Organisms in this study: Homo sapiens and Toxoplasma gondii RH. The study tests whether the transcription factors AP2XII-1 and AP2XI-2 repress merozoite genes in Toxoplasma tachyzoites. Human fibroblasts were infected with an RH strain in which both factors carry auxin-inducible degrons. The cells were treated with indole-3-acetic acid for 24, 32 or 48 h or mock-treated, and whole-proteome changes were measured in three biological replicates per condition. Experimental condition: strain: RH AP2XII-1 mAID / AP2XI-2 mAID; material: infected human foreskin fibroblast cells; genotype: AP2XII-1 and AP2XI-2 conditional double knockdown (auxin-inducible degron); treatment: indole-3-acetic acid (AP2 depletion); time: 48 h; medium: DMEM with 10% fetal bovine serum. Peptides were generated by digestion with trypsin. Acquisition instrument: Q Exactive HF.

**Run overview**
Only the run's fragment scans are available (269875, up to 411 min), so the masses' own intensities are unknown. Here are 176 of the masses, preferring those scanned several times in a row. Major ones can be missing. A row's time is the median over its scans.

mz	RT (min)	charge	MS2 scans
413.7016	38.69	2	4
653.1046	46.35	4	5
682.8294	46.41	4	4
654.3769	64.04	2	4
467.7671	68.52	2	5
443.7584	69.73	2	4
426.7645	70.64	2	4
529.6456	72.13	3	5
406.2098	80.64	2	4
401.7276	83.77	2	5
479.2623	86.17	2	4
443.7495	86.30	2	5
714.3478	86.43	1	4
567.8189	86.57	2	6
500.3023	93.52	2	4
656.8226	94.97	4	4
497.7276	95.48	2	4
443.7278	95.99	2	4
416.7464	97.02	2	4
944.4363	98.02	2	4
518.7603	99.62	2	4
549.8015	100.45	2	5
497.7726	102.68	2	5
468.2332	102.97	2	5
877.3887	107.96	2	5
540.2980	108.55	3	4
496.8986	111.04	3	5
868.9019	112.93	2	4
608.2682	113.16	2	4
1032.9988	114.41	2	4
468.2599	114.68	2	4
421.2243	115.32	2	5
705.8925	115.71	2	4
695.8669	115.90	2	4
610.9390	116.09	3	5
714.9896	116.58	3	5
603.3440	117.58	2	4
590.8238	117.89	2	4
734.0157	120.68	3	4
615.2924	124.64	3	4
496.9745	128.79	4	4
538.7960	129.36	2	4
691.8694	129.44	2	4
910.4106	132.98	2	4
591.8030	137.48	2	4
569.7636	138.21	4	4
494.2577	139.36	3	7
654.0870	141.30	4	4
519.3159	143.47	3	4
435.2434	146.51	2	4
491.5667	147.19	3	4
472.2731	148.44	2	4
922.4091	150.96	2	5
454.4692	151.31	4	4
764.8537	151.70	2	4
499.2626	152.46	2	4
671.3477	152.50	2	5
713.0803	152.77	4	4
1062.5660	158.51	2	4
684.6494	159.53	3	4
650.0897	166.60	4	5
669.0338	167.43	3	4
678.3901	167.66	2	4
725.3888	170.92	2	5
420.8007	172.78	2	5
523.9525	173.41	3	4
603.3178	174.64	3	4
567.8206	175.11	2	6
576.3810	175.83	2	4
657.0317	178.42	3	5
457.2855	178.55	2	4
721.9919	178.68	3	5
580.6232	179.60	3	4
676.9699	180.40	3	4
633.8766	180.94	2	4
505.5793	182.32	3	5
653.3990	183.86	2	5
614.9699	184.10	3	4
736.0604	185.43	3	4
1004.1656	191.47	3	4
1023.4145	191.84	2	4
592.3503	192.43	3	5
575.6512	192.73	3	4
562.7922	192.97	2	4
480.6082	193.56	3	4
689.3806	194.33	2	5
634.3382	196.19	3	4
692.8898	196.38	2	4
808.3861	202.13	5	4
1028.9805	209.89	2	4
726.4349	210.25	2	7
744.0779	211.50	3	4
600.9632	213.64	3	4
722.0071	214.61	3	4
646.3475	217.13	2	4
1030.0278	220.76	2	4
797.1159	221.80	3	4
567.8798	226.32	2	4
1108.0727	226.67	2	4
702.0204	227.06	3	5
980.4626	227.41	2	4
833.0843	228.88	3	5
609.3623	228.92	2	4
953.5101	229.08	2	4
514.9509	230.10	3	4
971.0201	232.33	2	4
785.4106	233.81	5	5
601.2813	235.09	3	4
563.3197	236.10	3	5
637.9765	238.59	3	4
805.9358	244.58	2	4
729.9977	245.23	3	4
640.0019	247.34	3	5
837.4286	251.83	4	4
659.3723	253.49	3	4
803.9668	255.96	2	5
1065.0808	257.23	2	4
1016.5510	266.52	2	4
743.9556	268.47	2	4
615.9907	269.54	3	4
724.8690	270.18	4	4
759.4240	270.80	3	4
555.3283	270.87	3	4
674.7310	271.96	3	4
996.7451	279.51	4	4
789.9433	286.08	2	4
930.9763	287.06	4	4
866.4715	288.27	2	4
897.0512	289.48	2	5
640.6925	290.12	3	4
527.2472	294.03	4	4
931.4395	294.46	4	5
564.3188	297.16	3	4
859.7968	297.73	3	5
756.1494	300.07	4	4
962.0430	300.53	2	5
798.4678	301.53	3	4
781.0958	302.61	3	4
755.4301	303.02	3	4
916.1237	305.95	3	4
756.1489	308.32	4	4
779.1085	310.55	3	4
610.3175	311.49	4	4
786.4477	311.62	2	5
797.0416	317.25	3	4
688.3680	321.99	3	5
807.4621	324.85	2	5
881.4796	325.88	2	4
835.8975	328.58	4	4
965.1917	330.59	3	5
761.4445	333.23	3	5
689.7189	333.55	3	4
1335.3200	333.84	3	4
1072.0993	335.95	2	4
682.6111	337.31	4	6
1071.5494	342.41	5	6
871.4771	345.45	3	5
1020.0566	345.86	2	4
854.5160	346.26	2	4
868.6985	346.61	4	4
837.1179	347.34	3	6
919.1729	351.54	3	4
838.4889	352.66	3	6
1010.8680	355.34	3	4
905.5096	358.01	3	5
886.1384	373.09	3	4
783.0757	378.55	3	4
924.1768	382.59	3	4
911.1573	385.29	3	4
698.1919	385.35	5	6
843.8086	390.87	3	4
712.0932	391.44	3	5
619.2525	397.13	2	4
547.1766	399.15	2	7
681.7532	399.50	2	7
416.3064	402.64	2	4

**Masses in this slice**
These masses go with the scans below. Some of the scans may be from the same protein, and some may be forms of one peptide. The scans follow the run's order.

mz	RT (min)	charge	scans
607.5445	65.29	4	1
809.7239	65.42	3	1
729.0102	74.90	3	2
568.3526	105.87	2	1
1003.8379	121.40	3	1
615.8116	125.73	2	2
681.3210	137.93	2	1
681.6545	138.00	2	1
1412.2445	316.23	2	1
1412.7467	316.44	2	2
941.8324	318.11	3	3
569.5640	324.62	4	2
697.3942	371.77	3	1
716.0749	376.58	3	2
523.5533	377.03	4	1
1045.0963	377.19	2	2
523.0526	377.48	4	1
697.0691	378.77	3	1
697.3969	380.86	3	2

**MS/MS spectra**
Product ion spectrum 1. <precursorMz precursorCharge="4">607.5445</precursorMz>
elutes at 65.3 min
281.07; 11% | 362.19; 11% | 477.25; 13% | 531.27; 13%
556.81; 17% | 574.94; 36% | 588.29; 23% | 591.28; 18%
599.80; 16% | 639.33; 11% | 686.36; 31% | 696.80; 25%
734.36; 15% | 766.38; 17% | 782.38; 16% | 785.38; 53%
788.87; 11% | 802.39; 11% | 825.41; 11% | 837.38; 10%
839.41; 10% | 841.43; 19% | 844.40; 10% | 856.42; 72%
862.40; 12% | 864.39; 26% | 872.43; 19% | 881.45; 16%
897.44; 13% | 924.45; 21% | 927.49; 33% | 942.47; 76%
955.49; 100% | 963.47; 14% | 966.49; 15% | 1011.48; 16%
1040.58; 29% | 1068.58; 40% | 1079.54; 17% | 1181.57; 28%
Fragment matches:
b3-H2O	362.19
b4	477.25
b5-NH3	588.29
y10^2+	591.28
b6-H2O	686.36
y6	734.36
y13^2+	788.87
y14^2+	862.40
b8-NH3	963.47
y10	1181.57
Best hit: NKHPQVFEEHGLNYEQC(+57.02)LGK - 0.90

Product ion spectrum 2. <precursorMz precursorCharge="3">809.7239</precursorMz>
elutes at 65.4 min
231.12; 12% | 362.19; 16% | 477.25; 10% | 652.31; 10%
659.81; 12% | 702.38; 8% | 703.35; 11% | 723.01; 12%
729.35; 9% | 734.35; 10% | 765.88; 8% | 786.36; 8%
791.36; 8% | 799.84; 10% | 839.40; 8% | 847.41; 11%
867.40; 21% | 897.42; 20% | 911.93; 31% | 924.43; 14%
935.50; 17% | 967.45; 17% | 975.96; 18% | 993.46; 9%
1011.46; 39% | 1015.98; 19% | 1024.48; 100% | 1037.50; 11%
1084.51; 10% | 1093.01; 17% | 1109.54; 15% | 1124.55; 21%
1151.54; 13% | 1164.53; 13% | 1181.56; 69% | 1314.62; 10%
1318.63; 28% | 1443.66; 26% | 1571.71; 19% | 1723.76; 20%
The same neutral mass as scan 1, in a different charge state and at about the same time. The peaks in common include scan 1's b4, y6 and y10.
Fragment matches:
b3-H2O	362.19
b4	477.25
b11^2+	652.31
y11^2+	659.81
y6	734.35
b13^2+	765.88
b14^2+	847.41
y7	897.42
b15^2+	911.93
b16-NH3^2+	967.45
b16^2+	975.96
y8-H2O	993.46
y8	1011.46
y17-NH3^2+	1015.98
y17^2+	1024.48
y18-NH3^2+	1084.51
y18^2+	1093.01
b9	1109.54
y9	1124.55
y10-NH3	1164.53
y10	1181.56
y11	1318.63
y14	1723.76
Best hit: NKHPQVFEEHGLNYEQC(+57.02)LGK - 0.99

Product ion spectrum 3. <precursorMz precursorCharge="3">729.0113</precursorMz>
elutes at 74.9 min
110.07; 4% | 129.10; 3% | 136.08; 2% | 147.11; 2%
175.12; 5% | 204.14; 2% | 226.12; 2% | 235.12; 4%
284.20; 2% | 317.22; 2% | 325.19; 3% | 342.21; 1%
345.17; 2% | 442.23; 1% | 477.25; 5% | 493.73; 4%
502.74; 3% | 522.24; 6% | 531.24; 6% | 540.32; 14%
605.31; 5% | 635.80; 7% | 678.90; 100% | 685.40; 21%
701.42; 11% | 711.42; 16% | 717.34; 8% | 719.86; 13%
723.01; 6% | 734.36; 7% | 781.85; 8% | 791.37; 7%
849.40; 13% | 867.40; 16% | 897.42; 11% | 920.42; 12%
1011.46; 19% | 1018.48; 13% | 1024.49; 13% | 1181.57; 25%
Compared with scan 1, the neutral mass is about 242.14 Da lighter. The peaks in common include that scan's y6 and y10. Moved by the same mass: scan 1's b4 to 235.12 (b2 here).
Fragment matches:
immonium H	110.07
y1-H2O	129.10
immonium Y	136.08
y1	147.11
y2	204.14
internal PQ	226.12
b2	235.12
y3	317.22
internal PQV	325.19
b3-H2O	345.17
y4	477.25
b8-H2O^2+	493.73
b8^2+	502.74
b9-H2O^2+	522.24
b9^2+	531.24
y5	605.31
b11-H2O^2+	635.80
b12-H2O^2+	717.34
p-H2O^3+	723.01
y6	734.36
b13-H2O^2+	781.85
b7-H2O	849.40
b7	867.40
y7	897.42
y8	1011.46
y17^2+	1024.49
y10	1181.57
Best hit: HPQVFEEHGLNYEQC(+57.02)LGK - 0.99

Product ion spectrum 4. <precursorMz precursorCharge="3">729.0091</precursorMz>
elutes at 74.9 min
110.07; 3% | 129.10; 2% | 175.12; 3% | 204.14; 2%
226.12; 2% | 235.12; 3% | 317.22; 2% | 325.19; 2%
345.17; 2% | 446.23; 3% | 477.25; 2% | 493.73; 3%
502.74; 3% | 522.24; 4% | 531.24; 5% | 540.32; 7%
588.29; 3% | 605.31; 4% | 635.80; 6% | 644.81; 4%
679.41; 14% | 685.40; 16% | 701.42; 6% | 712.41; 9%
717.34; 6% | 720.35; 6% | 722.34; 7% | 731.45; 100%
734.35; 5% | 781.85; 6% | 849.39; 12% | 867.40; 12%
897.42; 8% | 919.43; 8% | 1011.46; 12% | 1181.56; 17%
Same precursor as scan 3 and at about the same time. The peaks in common include that scan's y2, y3, y4, y5, y6, y7, y8 and y10.
Fragment matches:
immonium H	110.07
y1-H2O	129.10
y2	204.14
internal PQ	226.12
b2	235.12
y3	317.22
internal PQV	325.19
b3-H2O	345.17
y4	477.25
b8-H2O^2+	493.73
b8^2+	502.74
b9-H2O^2+	522.24
b9^2+	531.24
y5-NH3	588.29
y5	605.31
b11-H2O^2+	635.80
b11^2+	644.81
b12-H2O^2+	717.34
b6-H2O	720.35
y6	734.35
b13-H2O^2+	781.85
b7-H2O	849.39
b7	867.40
y7	897.42
y8	1011.46
y10	1181.56
Best hit: HPQVFEEHGLNYEQC(+57.02)LGK - 0.99

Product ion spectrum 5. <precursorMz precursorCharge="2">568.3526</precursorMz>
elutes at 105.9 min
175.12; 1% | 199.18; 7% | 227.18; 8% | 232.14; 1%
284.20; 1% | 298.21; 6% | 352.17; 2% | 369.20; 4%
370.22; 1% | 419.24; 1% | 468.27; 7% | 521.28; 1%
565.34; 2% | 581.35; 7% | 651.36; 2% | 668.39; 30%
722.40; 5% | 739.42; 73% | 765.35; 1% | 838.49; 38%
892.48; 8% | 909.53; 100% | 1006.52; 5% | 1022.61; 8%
Fragment matches:
y1	175.12
a2	199.18
b2	227.18
y2	232.14
internal LAV	284.20
b3	298.21
y3-NH3	352.17
y3	369.20
y7^2+	370.22
y4	468.27
y5	581.35
y6-NH3	651.36
y6	668.39
y7-NH3	722.40
y7	739.42
y8	838.49
y9	909.53
y10	1022.61
Best hit: LLAVASLVHGR - 0.99

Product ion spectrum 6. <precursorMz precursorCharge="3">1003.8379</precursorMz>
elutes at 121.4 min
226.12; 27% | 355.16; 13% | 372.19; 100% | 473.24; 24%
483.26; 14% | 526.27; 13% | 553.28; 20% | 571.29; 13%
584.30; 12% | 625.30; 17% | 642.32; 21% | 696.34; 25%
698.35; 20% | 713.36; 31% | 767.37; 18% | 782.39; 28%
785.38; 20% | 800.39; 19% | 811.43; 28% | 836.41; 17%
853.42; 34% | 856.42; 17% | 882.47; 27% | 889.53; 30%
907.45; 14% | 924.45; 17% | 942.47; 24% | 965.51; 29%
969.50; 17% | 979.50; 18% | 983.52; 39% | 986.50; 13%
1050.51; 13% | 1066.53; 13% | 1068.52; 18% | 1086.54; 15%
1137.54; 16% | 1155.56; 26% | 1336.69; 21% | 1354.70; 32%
Fragment matches:
internal PQ	226.12
y3-NH3	355.16
y3	372.19
y4	473.24
internal PGGLAS	483.26
y5-H2O	526.27
b6-H2O	553.28
b6	571.29
b7-NH3	625.30
b7	642.32
b8-NH3	696.34
b8	713.36
b9-H2O	782.39
b9	800.39
b10-H2O	853.42
b11-H2O	924.45
b11	942.47
y15-H2O	1336.69
y15	1354.70
Best hit: NQVASAAASAAGSSPGGLASPGASLASGGIATPQQ - 0.90

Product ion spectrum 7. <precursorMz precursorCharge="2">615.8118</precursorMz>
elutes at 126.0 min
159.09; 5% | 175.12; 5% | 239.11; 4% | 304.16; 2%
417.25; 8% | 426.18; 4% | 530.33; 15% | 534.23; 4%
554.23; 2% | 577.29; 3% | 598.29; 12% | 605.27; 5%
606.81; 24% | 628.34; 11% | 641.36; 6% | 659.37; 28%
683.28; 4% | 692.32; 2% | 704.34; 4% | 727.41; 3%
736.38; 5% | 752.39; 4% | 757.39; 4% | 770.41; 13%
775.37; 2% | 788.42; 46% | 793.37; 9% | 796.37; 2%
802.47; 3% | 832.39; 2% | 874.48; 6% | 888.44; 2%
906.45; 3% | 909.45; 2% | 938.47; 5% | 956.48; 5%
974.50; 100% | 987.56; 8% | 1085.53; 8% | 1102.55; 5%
Fragment matches:
immonium W	159.09
y1	175.12
b2-H2O	239.11
y2	304.16
y3	417.25
b3-NH3	426.18
y4	530.33
b4-H2O	554.23
p-H2O^2+	606.81
y5-H2O	641.36
y5	659.37
b5-H2O	683.28
y6-H2O	770.41
y6	788.42
b6-H2O	796.37
b7-H2O	909.45
y7-H2O	956.48
y7	974.50
y8-NH3	1085.53
y8	1102.55
Best hit: QQWEELLER - 0.99

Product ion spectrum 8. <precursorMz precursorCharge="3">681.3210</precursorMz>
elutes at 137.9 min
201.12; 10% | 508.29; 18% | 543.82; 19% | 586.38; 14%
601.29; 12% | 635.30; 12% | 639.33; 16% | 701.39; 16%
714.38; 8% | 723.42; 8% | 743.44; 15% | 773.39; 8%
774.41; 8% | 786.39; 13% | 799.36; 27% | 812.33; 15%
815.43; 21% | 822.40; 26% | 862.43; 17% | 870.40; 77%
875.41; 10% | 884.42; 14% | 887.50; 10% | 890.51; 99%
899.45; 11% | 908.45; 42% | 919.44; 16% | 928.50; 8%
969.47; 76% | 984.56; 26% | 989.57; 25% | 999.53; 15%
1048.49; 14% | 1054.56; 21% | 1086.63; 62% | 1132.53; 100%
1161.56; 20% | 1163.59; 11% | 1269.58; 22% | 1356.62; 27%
Fragment matches:
a2	201.12
y4	508.29
y10^2+	635.30
y5	639.33
y6	799.36
y7	870.40
y8	969.47
y9	1132.53
y10	1269.58
y11	1356.62
Best hit: EVENLTSHYVAC(+57.02)MGLYR - 0.99
Probable co-eluting peptide: SGEPVFQNLLQK [z=2] - y6 743.44, y7 890.51, y8 989.57, y9 1086.63

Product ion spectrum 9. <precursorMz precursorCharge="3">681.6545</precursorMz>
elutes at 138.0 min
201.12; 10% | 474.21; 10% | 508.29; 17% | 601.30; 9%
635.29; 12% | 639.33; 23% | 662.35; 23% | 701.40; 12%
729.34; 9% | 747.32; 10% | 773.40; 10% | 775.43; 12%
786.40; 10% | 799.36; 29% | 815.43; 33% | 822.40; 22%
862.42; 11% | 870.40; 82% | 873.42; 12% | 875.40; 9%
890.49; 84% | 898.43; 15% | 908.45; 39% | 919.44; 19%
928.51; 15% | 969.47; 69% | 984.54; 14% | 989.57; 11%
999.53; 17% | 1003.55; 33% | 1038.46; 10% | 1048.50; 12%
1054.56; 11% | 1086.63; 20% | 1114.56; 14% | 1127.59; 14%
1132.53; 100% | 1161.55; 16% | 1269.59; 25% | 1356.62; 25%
Fragment matches:
a2	201.12
y4	508.29
y10^2+	635.29
y5	639.33
y12^2+	729.34
y6	799.36
y7	870.40
y8	969.47
y9	1132.53
y10	1269.59
y11	1356.62
Best hit: EVENLTSHYVAC(+57.02)MGLYR isolated at M+1 - 0.90; alternatively EVEN(+0.98)LTSHYVAC(+57.02)MGLYR - 0.10

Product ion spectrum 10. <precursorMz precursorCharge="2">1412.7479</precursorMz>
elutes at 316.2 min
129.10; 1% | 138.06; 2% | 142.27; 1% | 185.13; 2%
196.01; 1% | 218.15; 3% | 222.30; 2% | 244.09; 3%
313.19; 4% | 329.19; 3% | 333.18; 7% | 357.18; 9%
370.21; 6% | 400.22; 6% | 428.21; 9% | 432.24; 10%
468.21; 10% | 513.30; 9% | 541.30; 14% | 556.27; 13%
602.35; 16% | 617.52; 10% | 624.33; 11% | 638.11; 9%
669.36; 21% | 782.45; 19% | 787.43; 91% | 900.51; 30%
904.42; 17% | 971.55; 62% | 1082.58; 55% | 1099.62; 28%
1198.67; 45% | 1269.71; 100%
Fragment matches:
y1-H2O	129.10
b2	185.13
y2	218.15
internal GDA	244.09
internal ALQ	313.19
y3	333.18
b4	357.18
internal AVQA	370.21
a5	400.22
b5	428.21
y4	432.24
a6	513.30
b6	541.30
y6	602.35
b7	669.36
b8	782.45
y8	787.43
y9	900.51
y10	971.55
y11-NH3	1082.58
y11	1099.62
y12	1198.67
y13	1269.71
Best hit: AIGDALQLSEAGAEEVAVQAIGQGIVDAK isolated at M+1 - 0.99

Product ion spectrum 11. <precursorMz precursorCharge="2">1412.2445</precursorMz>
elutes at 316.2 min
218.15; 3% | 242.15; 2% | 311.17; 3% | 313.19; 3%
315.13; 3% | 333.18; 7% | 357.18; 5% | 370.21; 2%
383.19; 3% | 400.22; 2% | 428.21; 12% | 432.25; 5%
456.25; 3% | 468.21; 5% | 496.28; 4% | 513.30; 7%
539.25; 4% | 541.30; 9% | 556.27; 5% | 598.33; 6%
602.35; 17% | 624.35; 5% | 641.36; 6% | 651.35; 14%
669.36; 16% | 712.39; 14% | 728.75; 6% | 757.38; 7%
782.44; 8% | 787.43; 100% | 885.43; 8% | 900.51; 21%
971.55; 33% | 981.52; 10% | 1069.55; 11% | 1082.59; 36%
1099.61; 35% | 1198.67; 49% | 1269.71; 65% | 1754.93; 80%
Fragment matches:
y2	218.15
b3	242.15
internal ALQ	313.19
y3	333.18
b4	357.18
internal AVQA	370.21
a5	400.22
b5	428.21
y4	432.25
a6	513.30
b6	541.30
y6	602.35
b7-H2O	651.35
b7	669.36
y7-H2O	712.39
b8	782.44
y8	787.43
y9	900.51
y10	971.55
b11	1069.55
y11-NH3	1082.59
y11	1099.61
y12	1198.67
y13	1269.71
y18	1754.93
Best hit: AIGDALQLSEAGAEEVAVQAIGQGIVDAK - 0.99

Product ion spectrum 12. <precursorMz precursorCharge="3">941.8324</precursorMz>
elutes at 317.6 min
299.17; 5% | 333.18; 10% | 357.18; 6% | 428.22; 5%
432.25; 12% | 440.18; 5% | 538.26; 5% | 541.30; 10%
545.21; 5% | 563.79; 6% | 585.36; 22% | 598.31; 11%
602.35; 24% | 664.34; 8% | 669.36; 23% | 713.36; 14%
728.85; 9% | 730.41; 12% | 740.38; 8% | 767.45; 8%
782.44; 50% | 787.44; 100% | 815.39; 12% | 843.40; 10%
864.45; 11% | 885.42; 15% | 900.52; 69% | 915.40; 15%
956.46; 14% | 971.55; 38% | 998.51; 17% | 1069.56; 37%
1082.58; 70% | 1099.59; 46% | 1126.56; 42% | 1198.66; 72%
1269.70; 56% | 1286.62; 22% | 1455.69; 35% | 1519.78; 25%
Same neutral mass as scan 11, at another charge. Shared peaks include scan 11's y4, y6, y8, y9, y10, y11, y12 and y13.
Fragment matches:
internal AVQ	299.17
y3	333.18
b4	357.18
b5	428.22
y4	432.25
b6	541.30
y6	602.35
b7	669.36
y7	730.41
b8	782.44
y8	787.44
y9	900.52
y10	971.55
b10	998.51
b11	1069.56
y11-NH3	1082.58
y11	1099.59
b12	1126.56
y12	1198.66
y13	1269.70
b15	1455.69
Best hit: AIGDALQLSEAGAEEVAVQAIGQGIVDAK - 0.99

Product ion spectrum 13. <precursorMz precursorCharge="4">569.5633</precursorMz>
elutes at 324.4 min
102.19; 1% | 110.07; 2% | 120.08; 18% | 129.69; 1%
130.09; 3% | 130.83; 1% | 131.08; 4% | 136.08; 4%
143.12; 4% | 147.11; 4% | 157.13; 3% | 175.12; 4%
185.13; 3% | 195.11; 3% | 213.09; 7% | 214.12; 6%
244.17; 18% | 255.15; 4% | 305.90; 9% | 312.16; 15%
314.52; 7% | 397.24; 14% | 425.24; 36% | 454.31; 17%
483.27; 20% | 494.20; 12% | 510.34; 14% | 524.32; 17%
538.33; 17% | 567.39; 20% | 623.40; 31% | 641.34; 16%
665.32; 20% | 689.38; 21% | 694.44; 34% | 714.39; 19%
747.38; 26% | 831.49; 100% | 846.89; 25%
Fragment matches:
immonium H	110.07
immonium F	120.08
y1	175.12
internal PD	213.09
internal PDV	312.16
a4	397.24
b4	425.24
a5	510.34
b5	538.33
y5	623.40
y6	694.44
y7	831.49
Best hit: LPDVIVFDGLM(+15.99)DLHAVVHLR - 0.90

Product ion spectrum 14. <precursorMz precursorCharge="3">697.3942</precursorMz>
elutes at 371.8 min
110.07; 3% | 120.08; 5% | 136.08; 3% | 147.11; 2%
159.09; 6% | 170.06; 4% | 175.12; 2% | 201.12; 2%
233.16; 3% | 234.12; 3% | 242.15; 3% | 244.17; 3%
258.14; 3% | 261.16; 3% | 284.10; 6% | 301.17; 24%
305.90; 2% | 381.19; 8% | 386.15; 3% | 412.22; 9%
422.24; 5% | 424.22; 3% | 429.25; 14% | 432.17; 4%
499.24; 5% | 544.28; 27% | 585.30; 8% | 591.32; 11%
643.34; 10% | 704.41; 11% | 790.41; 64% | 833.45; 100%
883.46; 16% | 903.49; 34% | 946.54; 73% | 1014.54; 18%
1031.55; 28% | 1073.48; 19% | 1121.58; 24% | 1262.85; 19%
Fragment matches:
immonium H	110.07
immonium F	120.08
y1	147.11
internal IF-CO	233.16
internal LQ	242.15
y2	244.17
internal IF	261.16
b4	381.19
y4-NH3	412.22
y4	429.25
y5	544.28
b6	591.32
y6	643.34
b7	704.41
y7	790.41
b8	833.45
y8	903.49
b9	946.54
y9	1031.55
Best hit: TAHAPLIELLQIFVN(+0.98)QGPK - 0.99

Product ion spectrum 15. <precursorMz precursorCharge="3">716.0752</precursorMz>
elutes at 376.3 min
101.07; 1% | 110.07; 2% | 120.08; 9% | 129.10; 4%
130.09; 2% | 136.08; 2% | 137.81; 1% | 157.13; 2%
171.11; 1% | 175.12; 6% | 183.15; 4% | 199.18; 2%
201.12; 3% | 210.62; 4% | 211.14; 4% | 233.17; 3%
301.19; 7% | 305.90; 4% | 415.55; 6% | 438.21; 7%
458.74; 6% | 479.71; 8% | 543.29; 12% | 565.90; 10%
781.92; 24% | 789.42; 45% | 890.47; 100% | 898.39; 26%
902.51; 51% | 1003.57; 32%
Fragment matches:
immonium Q	101.07
immonium H	110.07
immonium F	120.08
y1-H2O	129.10
y1-NH3	130.09
internal PL-CO	183.15
internal PL	211.14
y3	301.19
b4	438.21
y5	543.29
y7	789.42
b8	890.47
y8	902.51
b9	1003.57
Best hit: TAH(+57.02)APLIELLQIFVNQGPK - 0.35

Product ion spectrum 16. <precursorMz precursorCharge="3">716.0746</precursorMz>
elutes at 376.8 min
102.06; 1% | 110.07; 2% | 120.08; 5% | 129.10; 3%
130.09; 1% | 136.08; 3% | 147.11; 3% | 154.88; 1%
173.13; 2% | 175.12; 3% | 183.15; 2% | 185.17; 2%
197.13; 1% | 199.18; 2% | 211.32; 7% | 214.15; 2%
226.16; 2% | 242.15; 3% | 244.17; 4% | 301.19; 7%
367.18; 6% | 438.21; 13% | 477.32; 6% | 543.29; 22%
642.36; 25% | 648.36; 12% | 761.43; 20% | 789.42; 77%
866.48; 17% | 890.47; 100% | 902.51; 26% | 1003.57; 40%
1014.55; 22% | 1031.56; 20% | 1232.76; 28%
Fragment matches:
immonium E	102.06
immonium H	110.07
immonium F	120.08
y1-H2O	129.10
y1-NH3	130.09
y1	147.11
y2-H2O	226.16
internal LQ	242.15
y2	244.17
y3	301.19
b3	367.18
b4	438.21
y5	543.29
y6	642.36
b6	648.36
b7	761.43
y7	789.42
b8	890.47
y8	902.51
b9	1003.57
y18-NH3^2+	1014.55
Best hit: TAH(+57.02)APLIELLQIFVNQGPK - 0.70

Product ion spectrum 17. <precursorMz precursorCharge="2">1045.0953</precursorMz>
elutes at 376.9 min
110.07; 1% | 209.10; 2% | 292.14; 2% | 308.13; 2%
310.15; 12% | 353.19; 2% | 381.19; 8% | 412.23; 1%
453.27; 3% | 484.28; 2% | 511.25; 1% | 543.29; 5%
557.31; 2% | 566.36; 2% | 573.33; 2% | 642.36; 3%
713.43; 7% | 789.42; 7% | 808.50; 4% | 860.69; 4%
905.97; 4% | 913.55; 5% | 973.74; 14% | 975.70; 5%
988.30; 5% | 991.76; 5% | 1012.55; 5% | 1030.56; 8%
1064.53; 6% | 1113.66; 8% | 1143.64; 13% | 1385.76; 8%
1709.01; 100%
Against scan 14, this peptide measures about 0.98 Da lighter. The peaks in common include scan 14's b4. Moved by the same mass: scan 14's y5 to 543.29, y6 to 642.36, y7 to 789.42, y9 to 1030.56.
Fragment matches:
immonium H	110.07
internal AH	209.10
b3-H2O	292.14
b3	310.15
a4	353.19
b4	381.19
internal PLIE	453.27
y5	543.29
internal PLIEL	566.36
y6	642.36
y7	789.42
y9	1030.56
y10	1143.64
y12	1385.76
y15	1709.01
Best hit: TAHAPLIELLQIFVNQGPK - 0.90

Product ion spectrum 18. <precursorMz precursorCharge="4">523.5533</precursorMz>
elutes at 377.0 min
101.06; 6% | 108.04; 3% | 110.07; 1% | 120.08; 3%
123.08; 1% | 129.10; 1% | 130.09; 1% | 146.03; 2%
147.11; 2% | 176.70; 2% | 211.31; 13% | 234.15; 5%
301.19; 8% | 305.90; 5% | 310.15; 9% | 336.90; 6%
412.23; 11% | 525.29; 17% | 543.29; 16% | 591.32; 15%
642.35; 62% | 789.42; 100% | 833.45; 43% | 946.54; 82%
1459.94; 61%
Fragment matches:
immonium H	110.07
immonium F	120.08
y1-H2O	129.10
y1-NH3	130.09
y1	147.11
y3	301.19
b3	310.15
y4-NH3	412.23
y5	543.29
b6	591.32
y6	642.35
y7	789.42
b8	833.45
b9	946.54
Best hit: TAHAPLIELLQIFVNQGPK isolated at M+2 - 0.99

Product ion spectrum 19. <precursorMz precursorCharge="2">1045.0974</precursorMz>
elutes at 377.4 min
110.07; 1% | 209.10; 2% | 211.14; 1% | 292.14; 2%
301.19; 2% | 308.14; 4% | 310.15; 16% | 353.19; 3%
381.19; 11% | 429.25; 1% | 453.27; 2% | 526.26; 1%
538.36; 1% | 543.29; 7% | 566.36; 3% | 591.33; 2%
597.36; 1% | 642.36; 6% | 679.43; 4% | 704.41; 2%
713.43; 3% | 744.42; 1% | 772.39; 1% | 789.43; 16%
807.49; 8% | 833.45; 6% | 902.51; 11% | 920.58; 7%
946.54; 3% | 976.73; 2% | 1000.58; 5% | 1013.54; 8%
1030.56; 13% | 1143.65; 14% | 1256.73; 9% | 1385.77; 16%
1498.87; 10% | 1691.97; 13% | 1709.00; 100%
The same precursor as scan 17. Recurring here: scan 17's b4, y5, y6, y7, y9, y10, y12 and y15.
Fragment matches:
immonium H	110.07
internal AH	209.10
internal PL	211.14
b3-H2O	292.14
y3	301.19
b3	310.15
a4	353.19
b4	381.19
y4	429.25
internal PLIE	453.27
y5-NH3	526.26
y5	543.29
internal PLIEL	566.36
b6	591.33
y6	642.36
internal PLIELL	679.43
b7	704.41
y7	789.43
b8	833.45
y8	902.51
b9	946.54
y9-NH3	1013.54
y9	1030.56
y10	1143.65
y11	1256.73
y12	1385.77
y13	1498.87
y15-NH3	1691.97
y15	1709.00
Best hit: TAHAPLIELLQIFVNQGPK - 0.99

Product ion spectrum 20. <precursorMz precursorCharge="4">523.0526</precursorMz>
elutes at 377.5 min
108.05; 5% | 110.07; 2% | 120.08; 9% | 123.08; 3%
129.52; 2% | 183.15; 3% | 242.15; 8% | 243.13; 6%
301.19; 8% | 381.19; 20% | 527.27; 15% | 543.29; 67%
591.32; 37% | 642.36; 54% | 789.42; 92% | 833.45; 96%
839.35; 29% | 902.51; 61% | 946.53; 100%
Same neutral mass as scan 19, in a different charge state and at about the same time. The peaks in common include scan 19's b6, b8, b9, y3, y5, y6, y7 and y8.
Fragment matches:
immonium H	110.07
immonium F	120.08
internal LQ	242.15
internal IE	243.13
y3	301.19
b4	381.19
y5	543.29
b6	591.32
y6	642.36
y7	789.42
b8	833.45
y8	902.51
b9	946.53
Best hit: TAHAPLIELLQIFVNQGPK - 0.99

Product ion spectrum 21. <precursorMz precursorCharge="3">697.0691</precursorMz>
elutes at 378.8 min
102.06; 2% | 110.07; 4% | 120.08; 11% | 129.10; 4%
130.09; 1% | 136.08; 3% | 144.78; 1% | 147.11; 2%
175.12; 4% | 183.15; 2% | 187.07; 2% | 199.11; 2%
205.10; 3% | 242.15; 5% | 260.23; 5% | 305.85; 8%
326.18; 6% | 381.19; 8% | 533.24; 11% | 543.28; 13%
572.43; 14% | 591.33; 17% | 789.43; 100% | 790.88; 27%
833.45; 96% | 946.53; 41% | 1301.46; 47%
The same neutral mass as scan 20, at another charge. Recurring here: that scan's b4, b6, b8, b9, y5 and y7.
Fragment matches:
immonium E	102.06
immonium H	110.07
immonium F	120.08
y1-H2O	129.10
y1-NH3	130.09
y1	147.11
internal LQ	242.15
b4	381.19
y5	543.28
b6	591.33
y7	789.43
b8	833.45
b9	946.53
Best hit: TAHAPLIELLQIFVNQGPK - 0.90

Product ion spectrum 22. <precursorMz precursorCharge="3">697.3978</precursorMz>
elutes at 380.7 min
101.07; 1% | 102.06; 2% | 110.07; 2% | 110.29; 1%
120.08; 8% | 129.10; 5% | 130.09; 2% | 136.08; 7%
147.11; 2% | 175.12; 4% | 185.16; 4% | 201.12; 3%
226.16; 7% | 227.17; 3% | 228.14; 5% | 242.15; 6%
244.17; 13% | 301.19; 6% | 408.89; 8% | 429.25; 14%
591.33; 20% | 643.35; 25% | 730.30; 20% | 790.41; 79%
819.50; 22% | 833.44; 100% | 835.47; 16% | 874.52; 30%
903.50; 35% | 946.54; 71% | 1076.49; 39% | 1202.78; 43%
Same precursor as scan 14, but 9 min later. Shared peaks include scan 14's b8, b9, y1, y2, y4, y6, y7 and y8.
Fragment matches:
immonium Q	101.07
immonium E	102.06
immonium H	110.07
immonium F	120.08
y1-H2O	129.10
y1-NH3	130.09
y1	147.11
y2-H2O	226.16
internal LI	227.17
internal LQ	242.15
y2	244.17
y3	301.19
y4	429.25
b6	591.33
y6	643.35
y7	790.41
b8	833.44
y8	903.50
b9	946.54
Best hit: TAHAPLIELLQIFVN(+0.98)QGPK - 0.98

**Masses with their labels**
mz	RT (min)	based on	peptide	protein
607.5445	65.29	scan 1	NKHPQVFEEHGLNYEQC(+57.02)LGK	Eukaryotic translation initiation factor 3 subunit M (B9PQ71)
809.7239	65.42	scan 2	NKHPQVFEEHGLNYEQC(+57.02)LGK	Eukaryotic translation initiation factor 3 subunit M (B9PQ71)
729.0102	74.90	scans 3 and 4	HPQVFEEHGLNYEQC(+57.02)LGK	Eukaryotic translation initiation factor 3 subunit M (B9PQ71)
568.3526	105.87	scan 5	LLAVASLVHGR	Eukaryotic translation initiation factor 3 subunit M (B9PQ71)
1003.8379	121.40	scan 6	NQVASAAASAAGSSPGGLASPGASLASGGIATPQQ	Eukaryotic translation initiation factor 3 subunit M (B9PQ71)
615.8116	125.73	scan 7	QQWEELLER	Eukaryotic translation initiation factor 3 subunit M (B9PQ71)
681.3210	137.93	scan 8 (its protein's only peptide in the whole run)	EVENLTSHYVAC(+57.02)MGLYR	ER lumen protein-retaining receptor (B6KRG6) (rests on one peptide)
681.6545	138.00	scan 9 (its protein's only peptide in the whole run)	EVENLTSHYVAC(+57.02)MGLYR isolated at M+1	ER lumen protein-retaining receptor (B6KRG6) (rests on one peptide)
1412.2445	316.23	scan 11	AIGDALQLSEAGAEEVAVQAIGQGIVDAK	Eukaryotic translation initiation factor 3 subunit M (B9PQ71)
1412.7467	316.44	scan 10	AIGDALQLSEAGAEEVAVQAIGQGIVDAK isolated at M+1	Eukaryotic translation initiation factor 3 subunit M (B9PQ71)
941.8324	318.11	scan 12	AIGDALQLSEAGAEEVAVQAIGQGIVDAK	Eukaryotic translation initiation factor 3 subunit M (B9PQ71)
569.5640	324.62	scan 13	LPDVIVFDGLM(+15.99)DLHAVVHLR	Eukaryotic translation initiation factor 3 subunit M (B9PQ71)
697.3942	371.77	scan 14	TAHAPLIELLQIFVN(+0.98)QGPK	Eukaryotic translation initiation factor 3 subunit M (B9PQ71)
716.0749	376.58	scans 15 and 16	TAH(+57.02)APLIELLQIFVNQGPK (uncertain)	Eukaryotic translation initiation factor 3 subunit M (B9PQ71), if the peptide is right
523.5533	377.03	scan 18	TAHAPLIELLQIFVNQGPK isolated at M+2	Eukaryotic translation initiation factor 3 subunit M (B9PQ71)
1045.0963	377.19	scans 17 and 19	TAHAPLIELLQIFVNQGPK	Eukaryotic translation initiation factor 3 subunit M (B9PQ71)
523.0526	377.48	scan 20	TAHAPLIELLQIFVNQGPK	Eukaryotic translation initiation factor 3 subunit M (B9PQ71)
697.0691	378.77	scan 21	TAHAPLIELLQIFVNQGPK	Eukaryotic translation initiation factor 3 subunit M (B9PQ71)
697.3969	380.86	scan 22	TAHAPLIELLQIFVN(+0.98)QGPK	Eukaryotic translation initiation factor 3 subunit M (B9PQ71)

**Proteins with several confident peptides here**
- Scans 1, 2, 3, 4, 5, 6, 7, 10, 11, 12, 13, 14, 17, 18, 19, 20, 21 and 22: 8 peptides of Eukaryotic translation initiation factor 3 subunit M (BN1205_006590, B9PQ71, Toxoplasma gondii). These scans cover residues 266-285, 287-305, 312-331, 334-344, 352-380, 401-409 and 429-463 of its 463 residues. Scans 15 and 16 may belong here too.